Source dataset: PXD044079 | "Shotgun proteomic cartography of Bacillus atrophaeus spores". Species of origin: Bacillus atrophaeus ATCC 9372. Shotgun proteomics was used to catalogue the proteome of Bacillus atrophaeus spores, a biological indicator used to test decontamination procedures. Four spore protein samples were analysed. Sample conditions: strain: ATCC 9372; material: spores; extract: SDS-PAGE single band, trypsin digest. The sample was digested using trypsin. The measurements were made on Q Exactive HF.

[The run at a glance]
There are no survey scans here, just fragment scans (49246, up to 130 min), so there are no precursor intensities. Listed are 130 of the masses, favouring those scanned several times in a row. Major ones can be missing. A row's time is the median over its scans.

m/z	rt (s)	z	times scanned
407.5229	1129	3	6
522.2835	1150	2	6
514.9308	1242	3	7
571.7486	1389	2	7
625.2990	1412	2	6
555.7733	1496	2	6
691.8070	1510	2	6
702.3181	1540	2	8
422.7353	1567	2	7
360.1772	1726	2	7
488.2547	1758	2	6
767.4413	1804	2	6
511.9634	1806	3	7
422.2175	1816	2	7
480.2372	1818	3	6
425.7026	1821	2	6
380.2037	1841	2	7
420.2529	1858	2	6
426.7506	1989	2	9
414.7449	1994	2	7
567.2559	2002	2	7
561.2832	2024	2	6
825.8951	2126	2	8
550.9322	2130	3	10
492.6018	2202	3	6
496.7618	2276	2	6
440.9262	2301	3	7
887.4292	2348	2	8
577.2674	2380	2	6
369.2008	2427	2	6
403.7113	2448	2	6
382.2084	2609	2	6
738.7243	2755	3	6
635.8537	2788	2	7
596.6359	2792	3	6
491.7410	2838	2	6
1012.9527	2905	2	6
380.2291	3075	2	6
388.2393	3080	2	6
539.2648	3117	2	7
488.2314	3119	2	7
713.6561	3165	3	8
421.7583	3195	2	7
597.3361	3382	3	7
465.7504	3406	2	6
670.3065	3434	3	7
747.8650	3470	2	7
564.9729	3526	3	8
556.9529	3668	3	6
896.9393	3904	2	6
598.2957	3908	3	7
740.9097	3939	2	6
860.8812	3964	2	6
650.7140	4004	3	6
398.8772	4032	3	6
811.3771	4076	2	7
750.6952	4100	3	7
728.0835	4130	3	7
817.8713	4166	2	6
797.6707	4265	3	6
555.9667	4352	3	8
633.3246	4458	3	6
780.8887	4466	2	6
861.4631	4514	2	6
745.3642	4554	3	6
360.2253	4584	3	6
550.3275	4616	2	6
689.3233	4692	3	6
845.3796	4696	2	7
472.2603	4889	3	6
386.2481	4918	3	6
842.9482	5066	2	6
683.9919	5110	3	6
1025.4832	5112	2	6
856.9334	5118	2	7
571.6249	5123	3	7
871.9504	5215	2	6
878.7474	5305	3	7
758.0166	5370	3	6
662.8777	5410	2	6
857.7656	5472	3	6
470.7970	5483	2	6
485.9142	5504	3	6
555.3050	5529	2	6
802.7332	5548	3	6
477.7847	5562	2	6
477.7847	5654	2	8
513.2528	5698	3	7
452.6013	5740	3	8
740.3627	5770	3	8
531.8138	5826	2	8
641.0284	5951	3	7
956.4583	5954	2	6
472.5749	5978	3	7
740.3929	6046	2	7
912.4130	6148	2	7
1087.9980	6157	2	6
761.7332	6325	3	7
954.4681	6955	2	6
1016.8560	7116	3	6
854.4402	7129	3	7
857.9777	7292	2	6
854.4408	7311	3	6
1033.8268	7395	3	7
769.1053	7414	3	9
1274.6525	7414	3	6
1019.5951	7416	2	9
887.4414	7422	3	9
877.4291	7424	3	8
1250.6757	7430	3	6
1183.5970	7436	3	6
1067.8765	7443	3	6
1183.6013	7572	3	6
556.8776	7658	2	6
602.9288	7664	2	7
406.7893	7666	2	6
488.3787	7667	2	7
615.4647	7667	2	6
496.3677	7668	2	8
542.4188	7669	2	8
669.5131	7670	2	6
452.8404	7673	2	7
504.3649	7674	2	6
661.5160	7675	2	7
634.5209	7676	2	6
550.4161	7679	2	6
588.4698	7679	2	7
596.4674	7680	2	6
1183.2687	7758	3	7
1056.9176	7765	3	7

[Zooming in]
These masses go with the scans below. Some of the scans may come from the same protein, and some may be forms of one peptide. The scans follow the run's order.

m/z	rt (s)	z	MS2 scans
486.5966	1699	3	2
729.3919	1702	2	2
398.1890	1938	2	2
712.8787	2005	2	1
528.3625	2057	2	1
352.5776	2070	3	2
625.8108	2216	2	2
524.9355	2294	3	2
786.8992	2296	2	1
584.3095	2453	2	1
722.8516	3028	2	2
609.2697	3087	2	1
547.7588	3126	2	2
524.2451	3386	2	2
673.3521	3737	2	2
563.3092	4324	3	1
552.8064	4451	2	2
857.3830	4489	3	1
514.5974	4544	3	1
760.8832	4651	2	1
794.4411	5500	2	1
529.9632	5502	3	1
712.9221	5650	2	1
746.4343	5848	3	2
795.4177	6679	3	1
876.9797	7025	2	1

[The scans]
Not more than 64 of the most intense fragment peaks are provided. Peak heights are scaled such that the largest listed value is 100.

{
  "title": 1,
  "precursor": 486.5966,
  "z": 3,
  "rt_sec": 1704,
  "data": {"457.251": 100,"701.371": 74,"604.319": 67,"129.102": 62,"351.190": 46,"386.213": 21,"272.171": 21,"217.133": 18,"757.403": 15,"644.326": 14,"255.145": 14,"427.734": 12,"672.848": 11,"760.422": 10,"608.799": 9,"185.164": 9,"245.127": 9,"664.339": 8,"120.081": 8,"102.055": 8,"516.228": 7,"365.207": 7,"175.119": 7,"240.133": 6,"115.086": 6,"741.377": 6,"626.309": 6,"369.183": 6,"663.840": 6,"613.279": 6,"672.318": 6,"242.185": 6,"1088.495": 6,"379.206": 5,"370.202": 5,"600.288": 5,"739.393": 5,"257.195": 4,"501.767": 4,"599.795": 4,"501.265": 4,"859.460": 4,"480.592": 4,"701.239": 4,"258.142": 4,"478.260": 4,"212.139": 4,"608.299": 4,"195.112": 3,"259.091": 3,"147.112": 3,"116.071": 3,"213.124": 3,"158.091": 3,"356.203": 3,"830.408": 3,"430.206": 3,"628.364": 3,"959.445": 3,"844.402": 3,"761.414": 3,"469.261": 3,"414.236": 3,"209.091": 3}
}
Top candidate: LKKEEEPFANPR
Confidence: 99%
What each peak is: {"imm. E": 102.055, "imm. F": 120.081, "y1-NH3": 158.091, "y1": 175.119, "int PF-CO": 217.133, "int KE-H2O": 240.133, "b2": 242.185, "int PF": 245.127, "y2-NH3": 255.145, "int KK": 257.195, "int KE": 258.142, "int EE": 259.091, "y2": 272.171, "y6++": 351.190, "y3-NH3": 369.183, "b6-H2O++": 370.202, "b6++": 379.206, "y3": 386.213, "b7++": 427.734, "int PFAN": 430.206, "y4": 457.251, "parent-H2O+++": 480.592, "b8++": 501.265, "b8++ iso1": 501.767, "int KEEE": 516.228, "y10-H2O++": 599.795, "y10-NH3++": 600.288, "y5": 604.319, "y10++": 608.799, "b5": 628.364, "y11-H2O++": 663.840, "y11-NH3++": 664.339, "y11++": 672.848, "y6": 701.371, "b6-H2O": 739.393, "b6": 757.403, "y7": 830.408, "y8": 959.445, "y9": 1088.495}

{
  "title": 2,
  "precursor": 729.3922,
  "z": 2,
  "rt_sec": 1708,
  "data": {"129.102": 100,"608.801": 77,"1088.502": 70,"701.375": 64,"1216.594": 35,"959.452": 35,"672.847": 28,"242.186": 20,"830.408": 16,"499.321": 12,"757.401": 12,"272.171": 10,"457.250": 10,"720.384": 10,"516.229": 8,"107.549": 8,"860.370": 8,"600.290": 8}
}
The same neutral mass as scan 1, at another charge and at about the same time. Recurring here: that scan's y2, y4, y6, y7, y8, y9, y10++ and y11++.
Top candidate: LKKEEEPFANPR
Confidence: 99%
What each peak is: {"b2": 242.186, "y2": 272.171, "y4": 457.250, "b4": 499.321, "int KEEE": 516.229, "y10-NH3++": 600.290, "y10++": 608.801, "y11++": 672.847, "y6": 701.375, "parent-H2O++": 720.384, "b6": 757.401, "y7": 830.408, "y8": 959.452, "y9": 1088.502, "y10": 1216.594}

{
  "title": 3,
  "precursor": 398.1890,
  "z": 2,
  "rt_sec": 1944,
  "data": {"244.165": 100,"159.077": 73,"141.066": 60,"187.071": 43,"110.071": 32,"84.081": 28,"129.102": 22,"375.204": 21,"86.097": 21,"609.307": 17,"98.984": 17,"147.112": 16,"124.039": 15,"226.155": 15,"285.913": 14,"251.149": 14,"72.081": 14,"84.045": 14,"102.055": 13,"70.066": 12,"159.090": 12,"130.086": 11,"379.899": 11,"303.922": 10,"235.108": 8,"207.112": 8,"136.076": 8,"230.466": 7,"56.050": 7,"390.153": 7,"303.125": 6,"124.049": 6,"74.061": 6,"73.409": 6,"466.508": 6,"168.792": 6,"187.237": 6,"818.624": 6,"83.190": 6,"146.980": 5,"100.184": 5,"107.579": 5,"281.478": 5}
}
Top candidate: GEAYMPK
Confidence: 99%
What each peak is: {"imm. P": 70.066, "imm. E-H2O": 84.045, "imm. K-NH3": 84.081, "imm. E": 102.055, "y1-H2O": 129.102, "y1-NH3": 130.086, "imm. Y": 136.076, "y1": 147.112, "a2": 159.077, "b2": 187.071, "int AY-CO": 207.112, "y2-H2O": 226.155, "int AY": 235.108, "y2": 244.165, "y3": 375.204, "y5": 609.307}

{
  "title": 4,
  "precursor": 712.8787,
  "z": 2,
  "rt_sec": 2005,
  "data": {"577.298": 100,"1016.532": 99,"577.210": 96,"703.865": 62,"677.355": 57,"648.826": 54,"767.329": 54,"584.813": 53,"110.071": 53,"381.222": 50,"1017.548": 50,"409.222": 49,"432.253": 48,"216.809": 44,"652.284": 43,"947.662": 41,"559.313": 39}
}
Top candidate: ASLHNEDLIREK
Confidence: 90%
What each peak is: {"imm. H": 110.071, "a4": 381.222, "b4": 409.222, "y3": 432.253, "y9++": 577.298, "y11++": 677.355, "parent-H2O++": 703.865, "b7": 767.329, "y8": 1016.532}

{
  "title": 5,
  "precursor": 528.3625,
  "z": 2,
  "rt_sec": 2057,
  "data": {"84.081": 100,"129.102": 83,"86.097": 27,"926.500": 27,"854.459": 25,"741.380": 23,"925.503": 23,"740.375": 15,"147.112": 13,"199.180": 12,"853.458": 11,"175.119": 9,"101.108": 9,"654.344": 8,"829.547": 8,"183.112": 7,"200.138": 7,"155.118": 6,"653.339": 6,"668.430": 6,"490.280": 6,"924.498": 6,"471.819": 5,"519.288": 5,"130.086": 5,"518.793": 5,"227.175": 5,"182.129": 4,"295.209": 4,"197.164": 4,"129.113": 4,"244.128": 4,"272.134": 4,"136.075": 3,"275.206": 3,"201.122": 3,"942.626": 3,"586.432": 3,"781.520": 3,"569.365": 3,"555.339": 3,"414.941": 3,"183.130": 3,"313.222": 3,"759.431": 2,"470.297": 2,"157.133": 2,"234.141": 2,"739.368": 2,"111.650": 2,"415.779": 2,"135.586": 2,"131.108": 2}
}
Top candidate: ILDKVVIKK
Confidence: 99%
What each peak is: {"imm. K-NH3": 84.081, "imm. L/I": 86.097, "imm. K": 101.108, "y1-H2O": 129.102, "y1-NH3": 130.086, "y1": 147.112, "a2": 199.180, "b2": 227.175, "y2": 275.206, "b4": 470.297, "y8++": 471.819, "b5": 569.365, "y5": 586.432, "b6": 668.430, "b7": 781.520, "y7": 829.547, "y8": 942.626}

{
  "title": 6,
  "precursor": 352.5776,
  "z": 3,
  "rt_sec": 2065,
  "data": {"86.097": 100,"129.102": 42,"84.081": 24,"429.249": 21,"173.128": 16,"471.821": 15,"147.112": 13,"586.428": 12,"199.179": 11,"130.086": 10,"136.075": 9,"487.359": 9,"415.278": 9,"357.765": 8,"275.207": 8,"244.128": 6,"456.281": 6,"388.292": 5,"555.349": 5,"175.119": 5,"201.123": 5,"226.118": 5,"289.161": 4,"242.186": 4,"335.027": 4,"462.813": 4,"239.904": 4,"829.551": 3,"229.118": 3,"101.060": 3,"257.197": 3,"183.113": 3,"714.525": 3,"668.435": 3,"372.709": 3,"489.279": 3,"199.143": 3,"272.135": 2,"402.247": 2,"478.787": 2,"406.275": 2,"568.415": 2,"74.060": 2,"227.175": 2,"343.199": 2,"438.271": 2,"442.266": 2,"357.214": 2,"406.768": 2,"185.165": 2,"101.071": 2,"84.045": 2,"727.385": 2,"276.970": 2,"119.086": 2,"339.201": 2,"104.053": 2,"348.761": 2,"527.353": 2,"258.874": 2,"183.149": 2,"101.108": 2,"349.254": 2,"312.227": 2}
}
Same neutral mass as scan 5, at another charge and at about the same time. Shared peaks include that scan's b2, b6, y1, y2, y5, y7 and y8++.
Top candidate: ILDKVVIKK
Confidence: 99%
What each peak is: {"y1++": 74.060, "imm. K-NH3": 84.081, "imm. L/I": 86.097, "imm. K": 101.108, "y1-H2O": 129.102, "y1-NH3": 130.086, "y1": 147.112, "int VV": 199.143, "a2": 199.179, "int LD-CO": 201.123, "b2": 227.175, "int LD": 229.118, "int IK": 242.186, "int DK": 244.128, "y2-H2O": 257.197, "y2": 275.207, "int VVI": 312.227, "int DKV": 343.199, "y6-NH3++": 349.254, "int LDK": 357.214, "y6++": 357.765, "y3": 388.292, "y7-H2O++": 406.275, "y7-NH3++": 406.768, "y7++": 415.278, "int DKVV": 442.266, "int LDKV": 456.281, "y8-H2O++": 462.813, "y8++": 471.821, "y4": 487.359, "y5": 586.428, "b6": 668.435, "y6": 714.525, "y7": 829.551}

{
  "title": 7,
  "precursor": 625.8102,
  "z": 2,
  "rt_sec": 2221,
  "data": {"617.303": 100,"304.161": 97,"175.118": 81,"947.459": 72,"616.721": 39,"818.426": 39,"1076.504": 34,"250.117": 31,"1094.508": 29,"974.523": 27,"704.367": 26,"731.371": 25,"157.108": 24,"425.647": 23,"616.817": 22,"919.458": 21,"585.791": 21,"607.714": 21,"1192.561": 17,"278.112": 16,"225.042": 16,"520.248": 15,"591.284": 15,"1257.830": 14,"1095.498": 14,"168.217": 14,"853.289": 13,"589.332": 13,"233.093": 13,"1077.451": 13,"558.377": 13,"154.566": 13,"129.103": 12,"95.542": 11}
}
Top candidate: RSFEALNEER
Confidence: 99%
What each peak is: {"y1-H2O": 157.108, "y1": 175.118, "y2": 304.161, "b4": 520.248, "b5": 591.284, "parent-NH3++": 617.303, "b6": 704.367, "y6": 731.371, "b7": 818.426, "a8": 919.458, "b8": 947.459, "b9": 1076.504, "y9": 1094.508}

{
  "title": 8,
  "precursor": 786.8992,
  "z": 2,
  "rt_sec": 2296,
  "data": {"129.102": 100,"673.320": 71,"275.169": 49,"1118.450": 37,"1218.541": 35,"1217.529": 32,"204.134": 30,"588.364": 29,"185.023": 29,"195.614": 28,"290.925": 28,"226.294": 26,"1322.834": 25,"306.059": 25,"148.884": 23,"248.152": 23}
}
Top candidate: KVKVEDSDSYFAGK
Confidence: 90%
What each peak is: {"y1-H2O": 129.102, "y2": 204.134, "y3": 275.169, "y12++": 673.320, "y10": 1118.450, "y11": 1217.529, "y11 iso1": 1218.541}

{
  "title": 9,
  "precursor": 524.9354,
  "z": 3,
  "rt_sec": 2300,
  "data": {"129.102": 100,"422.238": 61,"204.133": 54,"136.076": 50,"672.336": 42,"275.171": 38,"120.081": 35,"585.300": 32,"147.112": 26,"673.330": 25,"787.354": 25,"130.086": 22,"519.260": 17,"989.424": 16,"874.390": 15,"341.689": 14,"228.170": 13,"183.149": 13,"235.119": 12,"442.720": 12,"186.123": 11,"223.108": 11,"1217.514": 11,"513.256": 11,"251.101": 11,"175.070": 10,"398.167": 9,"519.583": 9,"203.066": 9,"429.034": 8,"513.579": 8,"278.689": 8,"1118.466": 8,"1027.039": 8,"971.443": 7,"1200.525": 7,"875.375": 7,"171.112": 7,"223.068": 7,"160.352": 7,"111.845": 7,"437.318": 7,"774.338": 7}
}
The same neutral mass as scan 8, in a different charge state and at about the same time. Recurring here: scan 8's y2, y3, y10 and y11.
Top candidate: KVKVEDSDSYFAGK
Confidence: 99%
What each peak is: {"imm. F": 120.081, "y1-H2O": 129.102, "y1-NH3": 130.086, "imm. Y": 136.076, "y1": 147.112, "int DS-CO": 175.070, "y2-H2O": 186.123, "int DS": 203.066, "y2": 204.133, "int SY-CO": 223.108, "b2": 228.170, "int SY": 251.101, "y3": 275.171, "b6-NH3++": 341.689, "int SYF": 398.167, "y4": 422.238, "b4-H2O": 437.318, "b8-NH3++": 442.720, "parent-NH3+++": 519.260, "y5": 585.300, "y6": 672.336, "y7": 787.354, "y8": 874.390, "y9": 989.424, "y10": 1118.466, "y11": 1217.514}

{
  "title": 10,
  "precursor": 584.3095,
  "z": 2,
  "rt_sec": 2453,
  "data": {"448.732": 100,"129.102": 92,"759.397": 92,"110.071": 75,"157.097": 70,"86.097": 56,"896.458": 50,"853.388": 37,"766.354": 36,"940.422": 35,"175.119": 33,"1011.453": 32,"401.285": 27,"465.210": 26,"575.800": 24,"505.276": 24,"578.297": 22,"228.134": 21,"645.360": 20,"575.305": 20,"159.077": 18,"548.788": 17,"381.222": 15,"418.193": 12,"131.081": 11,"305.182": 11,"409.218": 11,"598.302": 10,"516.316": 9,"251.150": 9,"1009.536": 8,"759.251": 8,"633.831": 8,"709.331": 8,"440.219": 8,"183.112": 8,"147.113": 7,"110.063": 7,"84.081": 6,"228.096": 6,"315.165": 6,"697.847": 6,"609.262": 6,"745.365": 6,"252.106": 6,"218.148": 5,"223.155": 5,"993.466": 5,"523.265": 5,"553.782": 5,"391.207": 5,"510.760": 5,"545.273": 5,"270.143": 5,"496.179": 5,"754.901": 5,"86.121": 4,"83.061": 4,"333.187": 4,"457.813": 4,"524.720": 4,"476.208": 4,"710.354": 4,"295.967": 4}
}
Compared with scan 4, the neutral mass is about 257.14 Da lighter. Shared peaks include scan 4's b4. Shifted by that mass, divided by the ion's charge: that scan's y3 to 175.119 (y1 here), y8 to 759.397 (y6 here), y9++ to 448.732 (y7++ here), y11++ to 548.788 (y9++ here).
Top candidate: ASLHNEDLIR
Confidence: 99%
What each peak is: {"imm. L/I": 86.097, "imm. H": 110.071, "a2": 131.081, "b2": 159.077, "y1": 175.119, "int LH-CO": 223.155, "int LH": 251.150, "int HN": 252.106, "a4": 381.222, "b4-H2O": 391.207, "y3": 401.285, "b4": 409.218, "y7-NH3++": 440.219, "y7++": 448.732, "int HNED": 496.179, "y8++": 505.276, "y4": 516.316, "b5": 523.265, "y9++": 548.788, "parent-H2O++": 575.305, "parent-NH3++": 575.800, "y5": 645.360, "y6": 759.397, "y7": 896.458, "y8": 1009.536}
Probable second peptide in the scan: GVASSGMIC(+57.02)SAK (2+), giving y1 147.113, b2 157.097, y2 218.148, b3 228.134, y3 305.182, b4 315.165, y4 465.210, y5 578.297, y6 709.331, y7 766.354, y8 853.388, y9 940.422, y10 1011.453

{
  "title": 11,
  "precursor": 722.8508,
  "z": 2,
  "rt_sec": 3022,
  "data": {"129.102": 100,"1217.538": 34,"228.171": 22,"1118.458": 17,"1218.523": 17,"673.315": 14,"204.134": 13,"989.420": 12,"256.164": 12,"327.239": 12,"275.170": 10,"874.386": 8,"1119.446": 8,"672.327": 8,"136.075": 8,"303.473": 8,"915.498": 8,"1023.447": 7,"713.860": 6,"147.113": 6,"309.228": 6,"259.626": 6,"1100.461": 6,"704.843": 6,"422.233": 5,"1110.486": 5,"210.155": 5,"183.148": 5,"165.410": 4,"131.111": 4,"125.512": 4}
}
Compared with scan 8, this peptide measures about 128.10 Da lighter. Recurring here: that scan's y2, y3, y10, y11 and y12++.
Top candidate: VKVEDSDSYFAGK
Confidence: 99%
What each peak is: {"y1-H2O": 129.102, "imm. Y": 136.075, "y1": 147.113, "y2": 204.134, "b2": 228.171, "y3": 275.170, "b3-H2O": 309.228, "b3": 327.239, "y4": 422.233, "y6": 672.327, "y12++": 673.315, "y8": 874.386, "y9": 989.420, "b9": 1023.447, "y10-H2O": 1100.461, "y10": 1118.458, "y11": 1217.538}

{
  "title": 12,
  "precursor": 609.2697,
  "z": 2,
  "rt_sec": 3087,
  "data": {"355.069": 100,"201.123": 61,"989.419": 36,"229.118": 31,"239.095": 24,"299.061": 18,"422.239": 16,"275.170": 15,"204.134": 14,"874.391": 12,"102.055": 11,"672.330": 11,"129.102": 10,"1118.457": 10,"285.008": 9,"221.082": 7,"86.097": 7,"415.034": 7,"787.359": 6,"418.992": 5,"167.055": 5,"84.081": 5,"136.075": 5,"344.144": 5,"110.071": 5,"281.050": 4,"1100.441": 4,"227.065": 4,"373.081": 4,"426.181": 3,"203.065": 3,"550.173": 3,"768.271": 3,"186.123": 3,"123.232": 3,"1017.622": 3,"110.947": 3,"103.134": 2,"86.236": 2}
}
Against scan 11, this peptide measures about 227.16 Da lighter. Shared peaks include that scan's y2, y3, y4, y6, y8, y9 and y10.
Top candidate: VEDSDSYFAGK
Confidence: 99%
What each peak is: {"imm. K-NH3": 84.081, "imm. E": 102.055, "y1-H2O": 129.102, "imm. Y": 136.075, "y2-H2O": 186.123, "a2": 201.123, "int DS": 203.065, "y2": 204.134, "b2": 229.118, "y3": 275.170, "b3": 344.144, "y4": 422.239, "y6": 672.330, "y7": 787.359, "y8": 874.391, "y9": 989.419, "y10-H2O": 1100.441, "y10": 1118.457}

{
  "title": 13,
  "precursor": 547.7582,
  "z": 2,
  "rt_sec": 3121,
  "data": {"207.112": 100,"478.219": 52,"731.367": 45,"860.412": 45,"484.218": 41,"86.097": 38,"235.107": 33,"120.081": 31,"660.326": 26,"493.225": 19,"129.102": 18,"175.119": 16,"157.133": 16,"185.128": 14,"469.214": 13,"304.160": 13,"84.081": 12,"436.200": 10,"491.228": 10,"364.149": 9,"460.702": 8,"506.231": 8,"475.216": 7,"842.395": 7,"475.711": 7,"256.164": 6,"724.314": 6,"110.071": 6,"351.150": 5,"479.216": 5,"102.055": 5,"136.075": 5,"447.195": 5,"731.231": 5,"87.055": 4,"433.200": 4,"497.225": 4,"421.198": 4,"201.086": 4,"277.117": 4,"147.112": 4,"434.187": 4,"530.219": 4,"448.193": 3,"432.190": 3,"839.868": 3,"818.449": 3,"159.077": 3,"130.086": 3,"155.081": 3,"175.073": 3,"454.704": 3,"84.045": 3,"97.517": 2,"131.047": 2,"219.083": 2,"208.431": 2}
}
Against scan 7, this peptide measures about 156.10 Da lighter. Recurring here: that scan's y1, y2 and y6. Shifted by that mass: scan 7's b4 to 364.149 (b3 here).
Top candidate: SFEALNEER
Confidence: 99%
What each peak is: {"imm. E-H2O": 84.045, "imm. L/I": 86.097, "imm. N": 87.055, "imm. E": 102.055, "imm. F": 120.081, "int AL-CO": 157.133, "y1": 175.119, "int AL": 185.128, "int EA": 201.086, "a2": 207.112, "b2": 235.107, "int FE": 277.117, "y2": 304.160, "b3": 364.149, "y3": 433.200, "y4-NH3": 530.219, "y5": 660.326, "y6": 731.367, "y7-H2O": 842.395, "y7": 860.412}

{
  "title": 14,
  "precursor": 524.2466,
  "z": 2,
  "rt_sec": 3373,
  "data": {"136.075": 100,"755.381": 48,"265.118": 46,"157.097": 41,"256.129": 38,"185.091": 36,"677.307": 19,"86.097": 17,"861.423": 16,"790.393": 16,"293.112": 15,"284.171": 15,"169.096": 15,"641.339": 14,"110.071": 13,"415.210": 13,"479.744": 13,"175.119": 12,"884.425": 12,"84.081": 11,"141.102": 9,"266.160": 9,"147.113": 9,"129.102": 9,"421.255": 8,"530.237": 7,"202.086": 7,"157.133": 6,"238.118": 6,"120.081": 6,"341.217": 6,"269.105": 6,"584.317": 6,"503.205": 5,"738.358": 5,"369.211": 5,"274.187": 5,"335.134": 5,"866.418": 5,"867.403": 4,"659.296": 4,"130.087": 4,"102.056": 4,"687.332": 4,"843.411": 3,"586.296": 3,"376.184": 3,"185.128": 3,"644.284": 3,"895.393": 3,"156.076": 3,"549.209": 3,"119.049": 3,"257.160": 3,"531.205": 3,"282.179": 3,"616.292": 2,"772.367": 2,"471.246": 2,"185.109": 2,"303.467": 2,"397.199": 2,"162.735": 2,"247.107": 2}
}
Top candidate: YENGYFVR
Confidence: 99%
What each peak is: {"imm. E": 102.056, "imm. F": 120.081, "imm. Y": 136.075, "y1": 175.119, "y2-NH3": 257.160, "a2": 265.118, "y2": 274.187, "b2": 293.112, "int NGY": 335.134, "y3": 421.255, "y4": 584.317, "y5": 641.339, "y6-NH3": 738.358, "y6": 755.381, "y7-H2O": 866.418, "y7-NH3": 867.403, "y7": 884.425}
Probable second peptide in the scan: SPALFDMHK (2+), giving y1 147.113, b2 185.091, b3 256.129, y2 284.171, b4 369.211, y3 415.210, y4 530.237, y5 677.307, y6 790.393, y7 861.423

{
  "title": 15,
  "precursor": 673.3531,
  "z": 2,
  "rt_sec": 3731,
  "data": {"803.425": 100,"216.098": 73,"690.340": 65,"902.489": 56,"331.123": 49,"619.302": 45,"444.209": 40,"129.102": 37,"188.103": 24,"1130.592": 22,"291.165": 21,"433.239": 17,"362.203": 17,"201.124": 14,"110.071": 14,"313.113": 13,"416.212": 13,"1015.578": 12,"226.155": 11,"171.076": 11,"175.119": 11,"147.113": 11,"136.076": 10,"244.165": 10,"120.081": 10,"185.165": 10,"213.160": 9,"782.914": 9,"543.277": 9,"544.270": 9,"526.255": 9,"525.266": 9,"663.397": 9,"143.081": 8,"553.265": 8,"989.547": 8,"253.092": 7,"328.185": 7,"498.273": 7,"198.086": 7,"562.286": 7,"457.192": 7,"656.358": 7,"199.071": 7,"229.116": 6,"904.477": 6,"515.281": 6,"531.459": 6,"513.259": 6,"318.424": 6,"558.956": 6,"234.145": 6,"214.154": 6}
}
Top candidate: NTDLVIAGEAAGSK
Confidence: 99%
What each peak is: {"y1-H2O": 129.102, "int AA": 143.081, "y1": 147.113, "int LV-CO": 185.165, "a2": 188.103, "b2-H2O": 198.086, "b2-NH3": 199.071, "int DL-CO": 201.124, "int LV": 213.160, "b2": 216.098, "int DL": 229.116, "y2": 234.145, "y3": 291.165, "b3-H2O": 313.113, "int DLV": 328.185, "b3": 331.123, "y4": 362.203, "y5-NH3": 416.212, "y5": 433.239, "b4": 444.209, "a5": 515.281, "b5-H2O": 525.266, "b5-NH3": 526.255, "b5": 543.277, "y6-H2O": 544.270, "y6": 562.286, "y7": 619.302, "b6": 656.358, "y8": 690.340, "y9": 803.425, "y10": 902.489, "y11": 1015.578, "y12": 1130.592}

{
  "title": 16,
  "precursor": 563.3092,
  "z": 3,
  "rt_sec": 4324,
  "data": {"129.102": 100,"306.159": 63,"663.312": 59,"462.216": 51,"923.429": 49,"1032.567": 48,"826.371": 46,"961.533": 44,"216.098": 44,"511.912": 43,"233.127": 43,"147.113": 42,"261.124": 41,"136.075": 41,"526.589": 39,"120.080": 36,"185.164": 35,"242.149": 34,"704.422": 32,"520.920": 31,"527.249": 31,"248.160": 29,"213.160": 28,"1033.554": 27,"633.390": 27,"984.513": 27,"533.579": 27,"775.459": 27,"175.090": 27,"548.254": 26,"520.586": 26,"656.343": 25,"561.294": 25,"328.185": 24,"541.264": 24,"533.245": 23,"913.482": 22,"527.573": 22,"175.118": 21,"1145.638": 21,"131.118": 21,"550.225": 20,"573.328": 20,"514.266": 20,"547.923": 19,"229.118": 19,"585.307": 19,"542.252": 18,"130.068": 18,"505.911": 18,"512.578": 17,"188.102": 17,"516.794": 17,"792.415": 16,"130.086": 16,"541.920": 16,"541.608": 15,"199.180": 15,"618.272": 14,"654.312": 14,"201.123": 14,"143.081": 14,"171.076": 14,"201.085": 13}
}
Compared with scan 15, this peptide measures about 342.21 Da heavier. Shared peaks include scan 15's b2 and y1. Moved by the same mass: scan 15's y3 to 633.390 (y6 here), y4 to 704.422 (y7 here), y5 to 775.459 (y8 here), y7 to 961.533 (y10 here), y8 to 1032.567 (y11 here).
Top candidate: NTDLVIAGEAAGSKLTK
Confidence: 90%
What each peak is: {"y1-H2O": 129.102, "y1-NH3": 130.086, "y1": 147.113, "a2": 188.102, "b2": 216.098, "int IAG": 242.149, "y2": 248.160, "int DLV": 328.185, "y11++": 516.794, "y12++": 573.328, "y6": 633.390, "y7": 704.422, "y8": 775.459, "y10": 961.533, "b10": 984.513, "y11": 1032.567, "y12": 1145.638}

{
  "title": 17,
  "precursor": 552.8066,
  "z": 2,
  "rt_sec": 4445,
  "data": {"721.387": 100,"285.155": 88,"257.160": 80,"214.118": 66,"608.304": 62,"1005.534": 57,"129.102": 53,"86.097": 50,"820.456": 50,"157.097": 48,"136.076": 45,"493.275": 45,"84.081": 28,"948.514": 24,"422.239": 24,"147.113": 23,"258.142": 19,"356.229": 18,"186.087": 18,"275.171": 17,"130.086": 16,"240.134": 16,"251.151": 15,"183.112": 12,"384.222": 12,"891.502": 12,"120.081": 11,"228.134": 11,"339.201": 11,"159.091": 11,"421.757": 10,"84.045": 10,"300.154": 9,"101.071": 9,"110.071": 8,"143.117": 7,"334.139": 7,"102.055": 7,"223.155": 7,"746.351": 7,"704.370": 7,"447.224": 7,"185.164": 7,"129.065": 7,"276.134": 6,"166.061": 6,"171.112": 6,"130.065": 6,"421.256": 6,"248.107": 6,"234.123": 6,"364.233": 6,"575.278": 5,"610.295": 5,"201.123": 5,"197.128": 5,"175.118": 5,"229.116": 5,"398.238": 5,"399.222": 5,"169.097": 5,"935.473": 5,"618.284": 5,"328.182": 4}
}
Top candidate: VGGAVIDAFQK
Confidence: 99%
What each peak is: {"imm. Q-NH3": 84.045, "imm. K-NH3": 84.081, "imm. L/I": 86.097, "imm. Q": 101.071, "imm. F": 120.081, "int GA": 129.065, "a2": 129.102, "y1-NH3": 130.086, "int AV-CO": 143.117, "y1": 147.113, "b2": 157.097, "int AV": 171.112, "int GGA": 186.087, "int ID-CO": 201.123, "b3": 214.118, "int GAV": 228.134, "int ID": 229.116, "y2-H2O": 257.160, "y2-NH3": 258.142, "y2": 275.171, "int FQ": 276.134, "b4": 285.155, "int IDA": 300.154, "int DAF": 334.139, "a5": 356.229, "b5": 384.222, "int AVID": 399.222, "y3": 422.239, "int IDAF": 447.224, "y4": 493.275, "y5": 608.304, "y6": 721.387, "y7": 820.456, "y9": 948.514, "y10": 1005.534}

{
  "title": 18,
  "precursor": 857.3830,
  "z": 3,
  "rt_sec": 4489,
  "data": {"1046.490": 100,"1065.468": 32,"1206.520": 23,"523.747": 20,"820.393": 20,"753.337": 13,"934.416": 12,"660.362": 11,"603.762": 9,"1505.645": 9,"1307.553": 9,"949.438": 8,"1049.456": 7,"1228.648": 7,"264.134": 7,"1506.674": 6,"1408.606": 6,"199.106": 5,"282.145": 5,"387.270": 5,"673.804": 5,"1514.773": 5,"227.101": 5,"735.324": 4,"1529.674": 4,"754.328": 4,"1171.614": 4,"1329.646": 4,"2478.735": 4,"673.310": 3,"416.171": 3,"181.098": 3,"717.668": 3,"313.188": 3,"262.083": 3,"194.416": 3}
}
Top candidate: TGQEKEFNMPTTC(+57.02)PEC(+57.02)GSELVR
Confidence: 99%
What each peak is: {"int PT-H2O": 181.098, "int PT": 199.106, "int PE": 227.101, "int TC(+57.02)": 262.083, "y3": 387.270, "b4": 416.171, "y9++": 523.747, "y10++": 603.762, "y6": 660.362, "b6": 673.310, "b12-H2O++": 673.804, "y13++": 753.337, "b7": 820.393, "b8": 934.416, "y8": 949.438, "y9": 1046.490, "b9": 1065.468, "y10": 1206.520, "y11": 1307.553, "y12": 1408.606, "y13": 1505.645}

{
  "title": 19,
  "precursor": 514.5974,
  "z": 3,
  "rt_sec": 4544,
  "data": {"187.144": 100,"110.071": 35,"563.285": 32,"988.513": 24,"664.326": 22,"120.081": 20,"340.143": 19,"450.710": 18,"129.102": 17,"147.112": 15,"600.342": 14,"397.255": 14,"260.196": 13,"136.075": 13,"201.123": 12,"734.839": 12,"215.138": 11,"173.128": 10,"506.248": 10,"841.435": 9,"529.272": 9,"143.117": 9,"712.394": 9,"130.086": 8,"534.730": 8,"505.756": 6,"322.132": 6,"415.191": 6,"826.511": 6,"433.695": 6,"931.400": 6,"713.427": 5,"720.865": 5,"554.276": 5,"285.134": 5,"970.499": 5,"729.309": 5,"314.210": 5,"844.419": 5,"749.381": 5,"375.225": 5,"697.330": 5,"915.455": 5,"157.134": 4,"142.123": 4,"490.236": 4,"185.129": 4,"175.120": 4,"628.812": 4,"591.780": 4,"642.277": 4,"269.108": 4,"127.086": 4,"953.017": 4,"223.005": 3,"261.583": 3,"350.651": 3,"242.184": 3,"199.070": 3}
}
Top candidate: TLAMHFESLDHLK
Confidence: 99%
What each peak is: {"imm. H": 110.071, "imm. F": 120.081, "y1-H2O": 129.102, "y1-NH3": 130.086, "y1": 147.112, "int LA-CO": 157.134, "int SL-CO": 173.128, "int LA": 185.129, "a2": 187.144, "int SL": 201.123, "b2": 215.138, "y2-H2O": 242.184, "y2": 260.196, "int MH": 269.108, "int HF": 285.134, "int AMH": 340.143, "y3": 397.255, "b5": 554.276, "y9++": 563.285, "y10++": 628.812, "y11++": 664.326, "y6": 712.394, "y12++": 720.865, "y7": 841.435, "y8-H2O": 970.499, "y8": 988.513}

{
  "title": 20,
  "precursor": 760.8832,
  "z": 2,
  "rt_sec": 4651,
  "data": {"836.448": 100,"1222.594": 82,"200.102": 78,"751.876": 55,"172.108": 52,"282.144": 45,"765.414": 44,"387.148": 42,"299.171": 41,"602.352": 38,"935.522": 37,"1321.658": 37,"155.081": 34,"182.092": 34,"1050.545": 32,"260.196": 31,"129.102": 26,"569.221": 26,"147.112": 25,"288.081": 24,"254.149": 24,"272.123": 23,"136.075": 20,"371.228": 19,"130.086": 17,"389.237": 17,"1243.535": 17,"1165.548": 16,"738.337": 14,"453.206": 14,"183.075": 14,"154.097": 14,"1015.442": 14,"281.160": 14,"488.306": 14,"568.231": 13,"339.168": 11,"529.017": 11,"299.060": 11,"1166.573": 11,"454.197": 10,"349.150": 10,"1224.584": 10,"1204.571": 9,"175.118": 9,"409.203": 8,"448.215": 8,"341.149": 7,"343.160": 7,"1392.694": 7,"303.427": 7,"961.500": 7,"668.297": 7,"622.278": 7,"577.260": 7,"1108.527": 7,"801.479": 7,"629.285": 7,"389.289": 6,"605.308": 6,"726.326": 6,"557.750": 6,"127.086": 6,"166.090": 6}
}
Top candidate: QAVGDDVAYNVELK
Confidence: 99%
What each peak is: {"y1-H2O": 129.102, "y1-NH3": 130.086, "imm. Y": 136.075, "y1": 147.112, "a2": 172.108, "b2-H2O": 182.092, "b2-NH3": 183.075, "b2": 200.102, "y2": 260.196, "int VGD": 272.123, "b3-H2O": 281.160, "b3-NH3": 282.144, "int GDD": 288.081, "b3": 299.171, "b4-NH3": 339.168, "int NVE": 343.160, "int AYN": 349.150, "y3-H2O": 371.228, "int VGDD": 387.148, "y3": 389.237, "int VAYN": 448.215, "b5-H2O": 453.206, "b5-NH3": 454.197, "y4": 488.306, "b6-H2O": 568.231, "b6-NH3": 569.221, "y5": 602.352, "b8-H2O": 738.337, "parent-H2O++": 751.876, "y6": 765.414, "y7": 836.448, "y8": 935.522, "b10-H2O": 1015.442, "y9": 1050.545, "y11-H2O": 1204.571, "y11": 1222.594, "y12": 1321.658, "y13": 1392.694}

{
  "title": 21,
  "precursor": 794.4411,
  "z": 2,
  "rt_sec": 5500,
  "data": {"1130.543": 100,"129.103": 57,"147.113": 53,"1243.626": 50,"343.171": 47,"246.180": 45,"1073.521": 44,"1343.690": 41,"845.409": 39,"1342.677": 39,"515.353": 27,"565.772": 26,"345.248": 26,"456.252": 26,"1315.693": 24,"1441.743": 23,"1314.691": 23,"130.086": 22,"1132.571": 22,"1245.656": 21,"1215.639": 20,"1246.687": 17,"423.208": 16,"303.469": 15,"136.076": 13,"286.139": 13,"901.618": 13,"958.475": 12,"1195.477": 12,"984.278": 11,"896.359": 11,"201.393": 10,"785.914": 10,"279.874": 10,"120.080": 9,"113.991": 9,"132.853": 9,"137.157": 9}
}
Top candidate: RADLPYEIDGIVVK
Confidence: 99%
What each peak is: {"y1-H2O": 129.103, "y1-NH3": 130.086, "imm. Y": 136.076, "y1": 147.113, "y2": 246.180, "int IDG": 286.139, "b3": 343.171, "y3": 345.248, "b7++": 423.208, "b4": 456.252, "y5": 515.353, "b10++": 565.772, "parent-NH3++": 785.914, "b7": 845.409, "b9": 1073.521, "b10": 1130.543, "b11": 1243.626, "y12-NH3": 1343.690}

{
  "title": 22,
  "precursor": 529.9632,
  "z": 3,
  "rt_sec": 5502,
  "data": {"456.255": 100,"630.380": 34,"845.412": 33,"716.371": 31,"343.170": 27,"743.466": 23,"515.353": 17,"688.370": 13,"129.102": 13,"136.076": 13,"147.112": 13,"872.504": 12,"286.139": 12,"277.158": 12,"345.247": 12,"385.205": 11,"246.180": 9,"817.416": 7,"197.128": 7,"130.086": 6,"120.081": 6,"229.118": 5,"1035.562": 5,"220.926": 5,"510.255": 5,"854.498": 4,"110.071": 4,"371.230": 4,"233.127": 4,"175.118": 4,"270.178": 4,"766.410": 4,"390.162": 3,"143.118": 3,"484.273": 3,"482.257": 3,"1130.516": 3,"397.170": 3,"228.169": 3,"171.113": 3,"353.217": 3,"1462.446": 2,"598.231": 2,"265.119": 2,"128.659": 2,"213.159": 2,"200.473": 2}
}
Same neutral mass as scan 21, in a different charge state and at about the same time. Shared peaks include that scan's b3, b4, b7, y1, y2, y3 and y5.
Top candidate: RADLPYEIDGIVVK
Confidence: 99%
What each peak is: {"y1-H2O": 129.102, "y1-NH3": 130.086, "imm. Y": 136.076, "int GI-CO": 143.118, "y1": 147.112, "int GI": 171.113, "int IV": 213.159, "y2-H2O": 228.169, "int DL": 229.118, "y2": 246.180, "int GIV": 270.178, "b5++": 277.158, "int IDG": 286.139, "b3": 343.170, "y3": 345.247, "int DGIV": 385.205, "int PYE": 390.162, "b4": 456.255, "y5": 515.353, "y6": 630.380, "a6": 688.370, "b6": 716.371, "y7": 743.466, "a7": 817.416, "b7": 845.412, "y8-H2O": 854.498, "y8": 872.504, "y9": 1035.562}

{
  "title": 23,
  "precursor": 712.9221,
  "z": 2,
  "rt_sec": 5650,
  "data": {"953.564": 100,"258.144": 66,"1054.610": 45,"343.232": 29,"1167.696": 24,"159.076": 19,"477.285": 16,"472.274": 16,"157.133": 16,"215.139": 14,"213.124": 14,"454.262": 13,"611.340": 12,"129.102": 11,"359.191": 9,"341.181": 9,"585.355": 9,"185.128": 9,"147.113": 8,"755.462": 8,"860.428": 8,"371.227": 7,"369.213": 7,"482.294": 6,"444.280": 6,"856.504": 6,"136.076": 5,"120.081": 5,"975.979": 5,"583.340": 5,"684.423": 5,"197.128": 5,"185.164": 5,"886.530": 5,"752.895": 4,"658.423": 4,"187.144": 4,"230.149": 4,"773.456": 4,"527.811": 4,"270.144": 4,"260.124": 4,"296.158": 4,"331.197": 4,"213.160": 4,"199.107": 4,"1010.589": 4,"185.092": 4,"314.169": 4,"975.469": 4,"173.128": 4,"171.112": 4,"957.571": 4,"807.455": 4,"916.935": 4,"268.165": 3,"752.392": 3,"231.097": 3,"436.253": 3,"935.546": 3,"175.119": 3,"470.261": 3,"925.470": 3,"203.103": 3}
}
Top candidate: TGVITPTAVLEPVK
Confidence: 99%
What each peak is: {"y1-H2O": 129.102, "y1": 147.113, "b2": 159.076, "int AV": 171.112, "int VI-CO": 185.164, "int IT-CO": 187.144, "int PV": 197.128, "int TP": 199.107, "int VI": 213.160, "int IT": 215.139, "a3": 230.149, "b3": 258.144, "int PTA": 270.144, "y3": 343.232, "int PTAV": 369.213, "b4": 371.227, "a5": 444.280, "b5-H2O": 454.262, "b5": 472.274, "y9++": 477.285, "int PTAVL": 482.294, "y10++": 527.811, "y5": 585.355, "int PTAVLE": 611.340, "y6": 684.423, "y7": 755.462, "y8": 856.504, "b10-H2O": 935.546, "b10": 953.564, "y10": 1054.610, "y11": 1167.696}

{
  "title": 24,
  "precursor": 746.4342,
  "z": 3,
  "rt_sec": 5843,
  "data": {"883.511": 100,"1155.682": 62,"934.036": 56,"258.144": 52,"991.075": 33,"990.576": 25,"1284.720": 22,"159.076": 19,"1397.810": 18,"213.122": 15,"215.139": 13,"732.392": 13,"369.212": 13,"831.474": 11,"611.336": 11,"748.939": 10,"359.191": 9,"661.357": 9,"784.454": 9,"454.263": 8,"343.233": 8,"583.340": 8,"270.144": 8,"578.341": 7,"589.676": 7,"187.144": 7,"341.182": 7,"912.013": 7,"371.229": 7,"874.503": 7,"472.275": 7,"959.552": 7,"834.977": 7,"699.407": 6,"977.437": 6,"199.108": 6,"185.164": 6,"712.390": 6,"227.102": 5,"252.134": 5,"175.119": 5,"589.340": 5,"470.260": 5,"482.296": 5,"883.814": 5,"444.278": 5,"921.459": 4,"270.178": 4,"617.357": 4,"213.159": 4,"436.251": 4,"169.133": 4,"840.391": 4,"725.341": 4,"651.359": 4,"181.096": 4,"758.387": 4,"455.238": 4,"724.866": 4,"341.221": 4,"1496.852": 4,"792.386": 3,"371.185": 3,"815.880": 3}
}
Compared with scan 23, this peptide measures about 812.45 Da heavier. The peaks in common include scan 23's b2, b3, b4 and b5. Moved by the same mass, divided by the ion's charge: that scan's y1 to 959.552 (y9 here), y3 to 1155.682 (y11 here), y5 to 1397.810 (y13 here), y6 to 1496.852 (y14 here), y9++ to 883.511 (y17++ here).
Top candidate: TGVITPTAVLEPVKVAGTTVQR
Confidence: 99%
What each peak is: {"b2": 159.076, "y1": 175.119, "int TP-H2O": 181.096, "int VI-CO": 185.164, "int IT-CO": 187.144, "int TP": 199.108, "int VI": 213.159, "int IT": 215.139, "int EP": 227.102, "int PTA-H2O": 252.134, "b3": 258.144, "int PTA": 270.144, "int GVI": 270.178, "a4": 343.233, "int GTTV": 359.191, "int PTAV": 369.212, "b4": 371.229, "a5": 444.278, "b5-H2O": 454.263, "b5": 472.275, "int PTAVL": 482.296, "y11++": 578.341, "int PTAVLE": 611.336, "y6": 661.357, "y13++": 699.407, "y7": 732.392, "y14++": 748.939, "y15++": 784.454, "y8": 831.474, "y16++": 834.977, "y17-H2O++": 874.503, "y17++": 883.511, "y18++": 934.036, "y9": 959.552, "y19++": 990.576, "y19++ iso1": 991.075, "y11": 1155.682, "y12": 1284.720, "y13": 1397.810, "y14": 1496.852}

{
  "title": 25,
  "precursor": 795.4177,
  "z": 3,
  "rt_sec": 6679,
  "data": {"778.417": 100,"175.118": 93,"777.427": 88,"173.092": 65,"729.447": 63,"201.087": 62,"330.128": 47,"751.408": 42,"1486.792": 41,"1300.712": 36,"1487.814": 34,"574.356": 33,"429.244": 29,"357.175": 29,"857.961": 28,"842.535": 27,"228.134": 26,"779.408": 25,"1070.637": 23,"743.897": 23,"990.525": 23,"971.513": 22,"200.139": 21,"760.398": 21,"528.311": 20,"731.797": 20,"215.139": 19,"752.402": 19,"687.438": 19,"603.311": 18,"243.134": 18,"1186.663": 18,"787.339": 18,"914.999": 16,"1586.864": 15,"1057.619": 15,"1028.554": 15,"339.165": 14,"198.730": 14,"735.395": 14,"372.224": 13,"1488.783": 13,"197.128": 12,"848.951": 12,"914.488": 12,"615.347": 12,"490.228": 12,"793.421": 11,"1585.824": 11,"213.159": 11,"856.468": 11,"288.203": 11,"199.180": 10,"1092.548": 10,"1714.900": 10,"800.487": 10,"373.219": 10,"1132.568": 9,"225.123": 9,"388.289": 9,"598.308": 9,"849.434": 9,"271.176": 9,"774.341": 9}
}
Top candidate: AEELNIEVWNEEQLLGELKK
Confidence: 99%
What each peak is: {"a2": 173.092, "b2": 201.087, "b3": 330.128, "int ELN-H2O": 339.165, "int ELN": 357.175, "y3": 388.289, "y5": 574.356, "y6": 687.438, "y12-NH3++": 735.395, "y12++": 743.897, "y13++": 793.421, "y14-H2O++": 848.951, "y14-NH3++": 849.434, "y14++": 857.961, "y15++": 914.488, "y16++": 971.513, "y9": 1057.619, "y10": 1186.663, "y11": 1300.712, "y12": 1486.792, "y14": 1714.900}

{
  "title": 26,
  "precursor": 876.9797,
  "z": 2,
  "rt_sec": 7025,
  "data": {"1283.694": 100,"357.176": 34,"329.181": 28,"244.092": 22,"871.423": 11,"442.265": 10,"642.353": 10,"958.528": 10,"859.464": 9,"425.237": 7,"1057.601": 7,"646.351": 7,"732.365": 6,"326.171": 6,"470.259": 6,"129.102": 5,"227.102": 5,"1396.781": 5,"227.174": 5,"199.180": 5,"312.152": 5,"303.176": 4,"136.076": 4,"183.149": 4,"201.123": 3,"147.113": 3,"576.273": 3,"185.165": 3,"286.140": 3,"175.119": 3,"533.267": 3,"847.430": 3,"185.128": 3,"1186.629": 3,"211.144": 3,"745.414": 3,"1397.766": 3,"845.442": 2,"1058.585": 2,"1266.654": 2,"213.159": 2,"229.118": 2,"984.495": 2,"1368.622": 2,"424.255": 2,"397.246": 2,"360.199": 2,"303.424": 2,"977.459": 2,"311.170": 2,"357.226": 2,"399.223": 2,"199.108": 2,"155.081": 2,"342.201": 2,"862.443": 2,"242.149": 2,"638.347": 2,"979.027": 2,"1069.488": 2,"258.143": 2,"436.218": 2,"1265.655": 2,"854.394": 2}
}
Top candidate: AGDIIPEVVNVLTEQR
Confidence: 99%
What each peak is: {"y1": 175.119, "int IP-CO": 183.149, "int VL-CO": 185.165, "int PE-CO": 199.108, "int II-CO": 199.180, "int DI-CO": 201.123, "int IP": 211.144, "int VL": 213.159, "int PE": 227.102, "int II": 227.174, "int DI": 229.118, "b3": 244.092, "int GDI": 286.140, "y2": 303.176, "int PEV": 326.171, "a4": 329.181, "int DII": 342.201, "b4": 357.176, "int GDII": 399.223, "int PEVV": 425.237, "a5": 442.265, "b5": 470.259, "y4": 533.267, "int PEVVNV": 638.347, "y11++": 642.353, "y5": 646.351, "y6": 745.414, "y7": 859.464, "y8": 958.528, "y9": 1057.601, "y10": 1186.629, "y11-NH3": 1266.654, "y11": 1283.694, "y12": 1396.781}

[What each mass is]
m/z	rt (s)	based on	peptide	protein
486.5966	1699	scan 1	LKKEEEPFANPR	ligA
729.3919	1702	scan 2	LKKEEEPFANPR	ligA
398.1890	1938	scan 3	GEAYMPK	ligA
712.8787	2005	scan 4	ASLHNEDLIREK	ligA
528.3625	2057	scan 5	ILDKVVIKK	ligA
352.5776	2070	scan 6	ILDKVVIKK	ligA
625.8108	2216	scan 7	RSFEALNEER	ligA
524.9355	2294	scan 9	KVKVEDSDSYFAGK	ligA
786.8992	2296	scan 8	KVKVEDSDSYFAGK	ligA
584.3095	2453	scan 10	ASLHNEDLIR	ligA
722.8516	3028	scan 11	VKVEDSDSYFAGK	ligA
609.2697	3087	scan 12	VEDSDSYFAGK	ligA
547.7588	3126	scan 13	SFEALNEER	ligA
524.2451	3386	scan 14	YENGYFVR	ligA
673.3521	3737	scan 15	NTDLVIAGEAAGSK	ligA
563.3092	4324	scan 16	NTDLVIAGEAAGSKLTK	ligA
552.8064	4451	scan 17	VGGAVIDAFQK	ligA
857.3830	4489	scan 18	TGQEKEFNMPTTC(+57.02)PEC(+57.02)GSELVR	ligA
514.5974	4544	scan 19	TLAMHFESLDHLK	ligA
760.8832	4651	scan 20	QAVGDDVAYNVELK	ligA
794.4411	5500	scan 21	RADLPYEIDGIVVK	ligA
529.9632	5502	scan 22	RADLPYEIDGIVVK	ligA
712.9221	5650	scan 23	TGVITPTAVLEPVK	ligA
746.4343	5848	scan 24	TGVITPTAVLEPVKVAGTTVQR	ligA
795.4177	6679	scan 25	AEELNIEVWNEEQLLGELKK	ligA
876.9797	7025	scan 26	AGDIIPEVVNVLTEQR	ligA

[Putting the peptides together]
- Scans 1, 2, 3, 4, 5, 6, 7, 8, 9, 10, 11, 12, 13, 14, 15, 16, 17, 18, 19, 20, 21, 22, 23, 24, 25 and 26: 22 peptides of DNA ligase (ligA, A0ABN3Z7M8). These scans cover residues 64-74, 102-115, 125-132, 169-197, 273-286, 330-363, 367-413, 522-534, 585-598 and 632-668 of its 668 residues.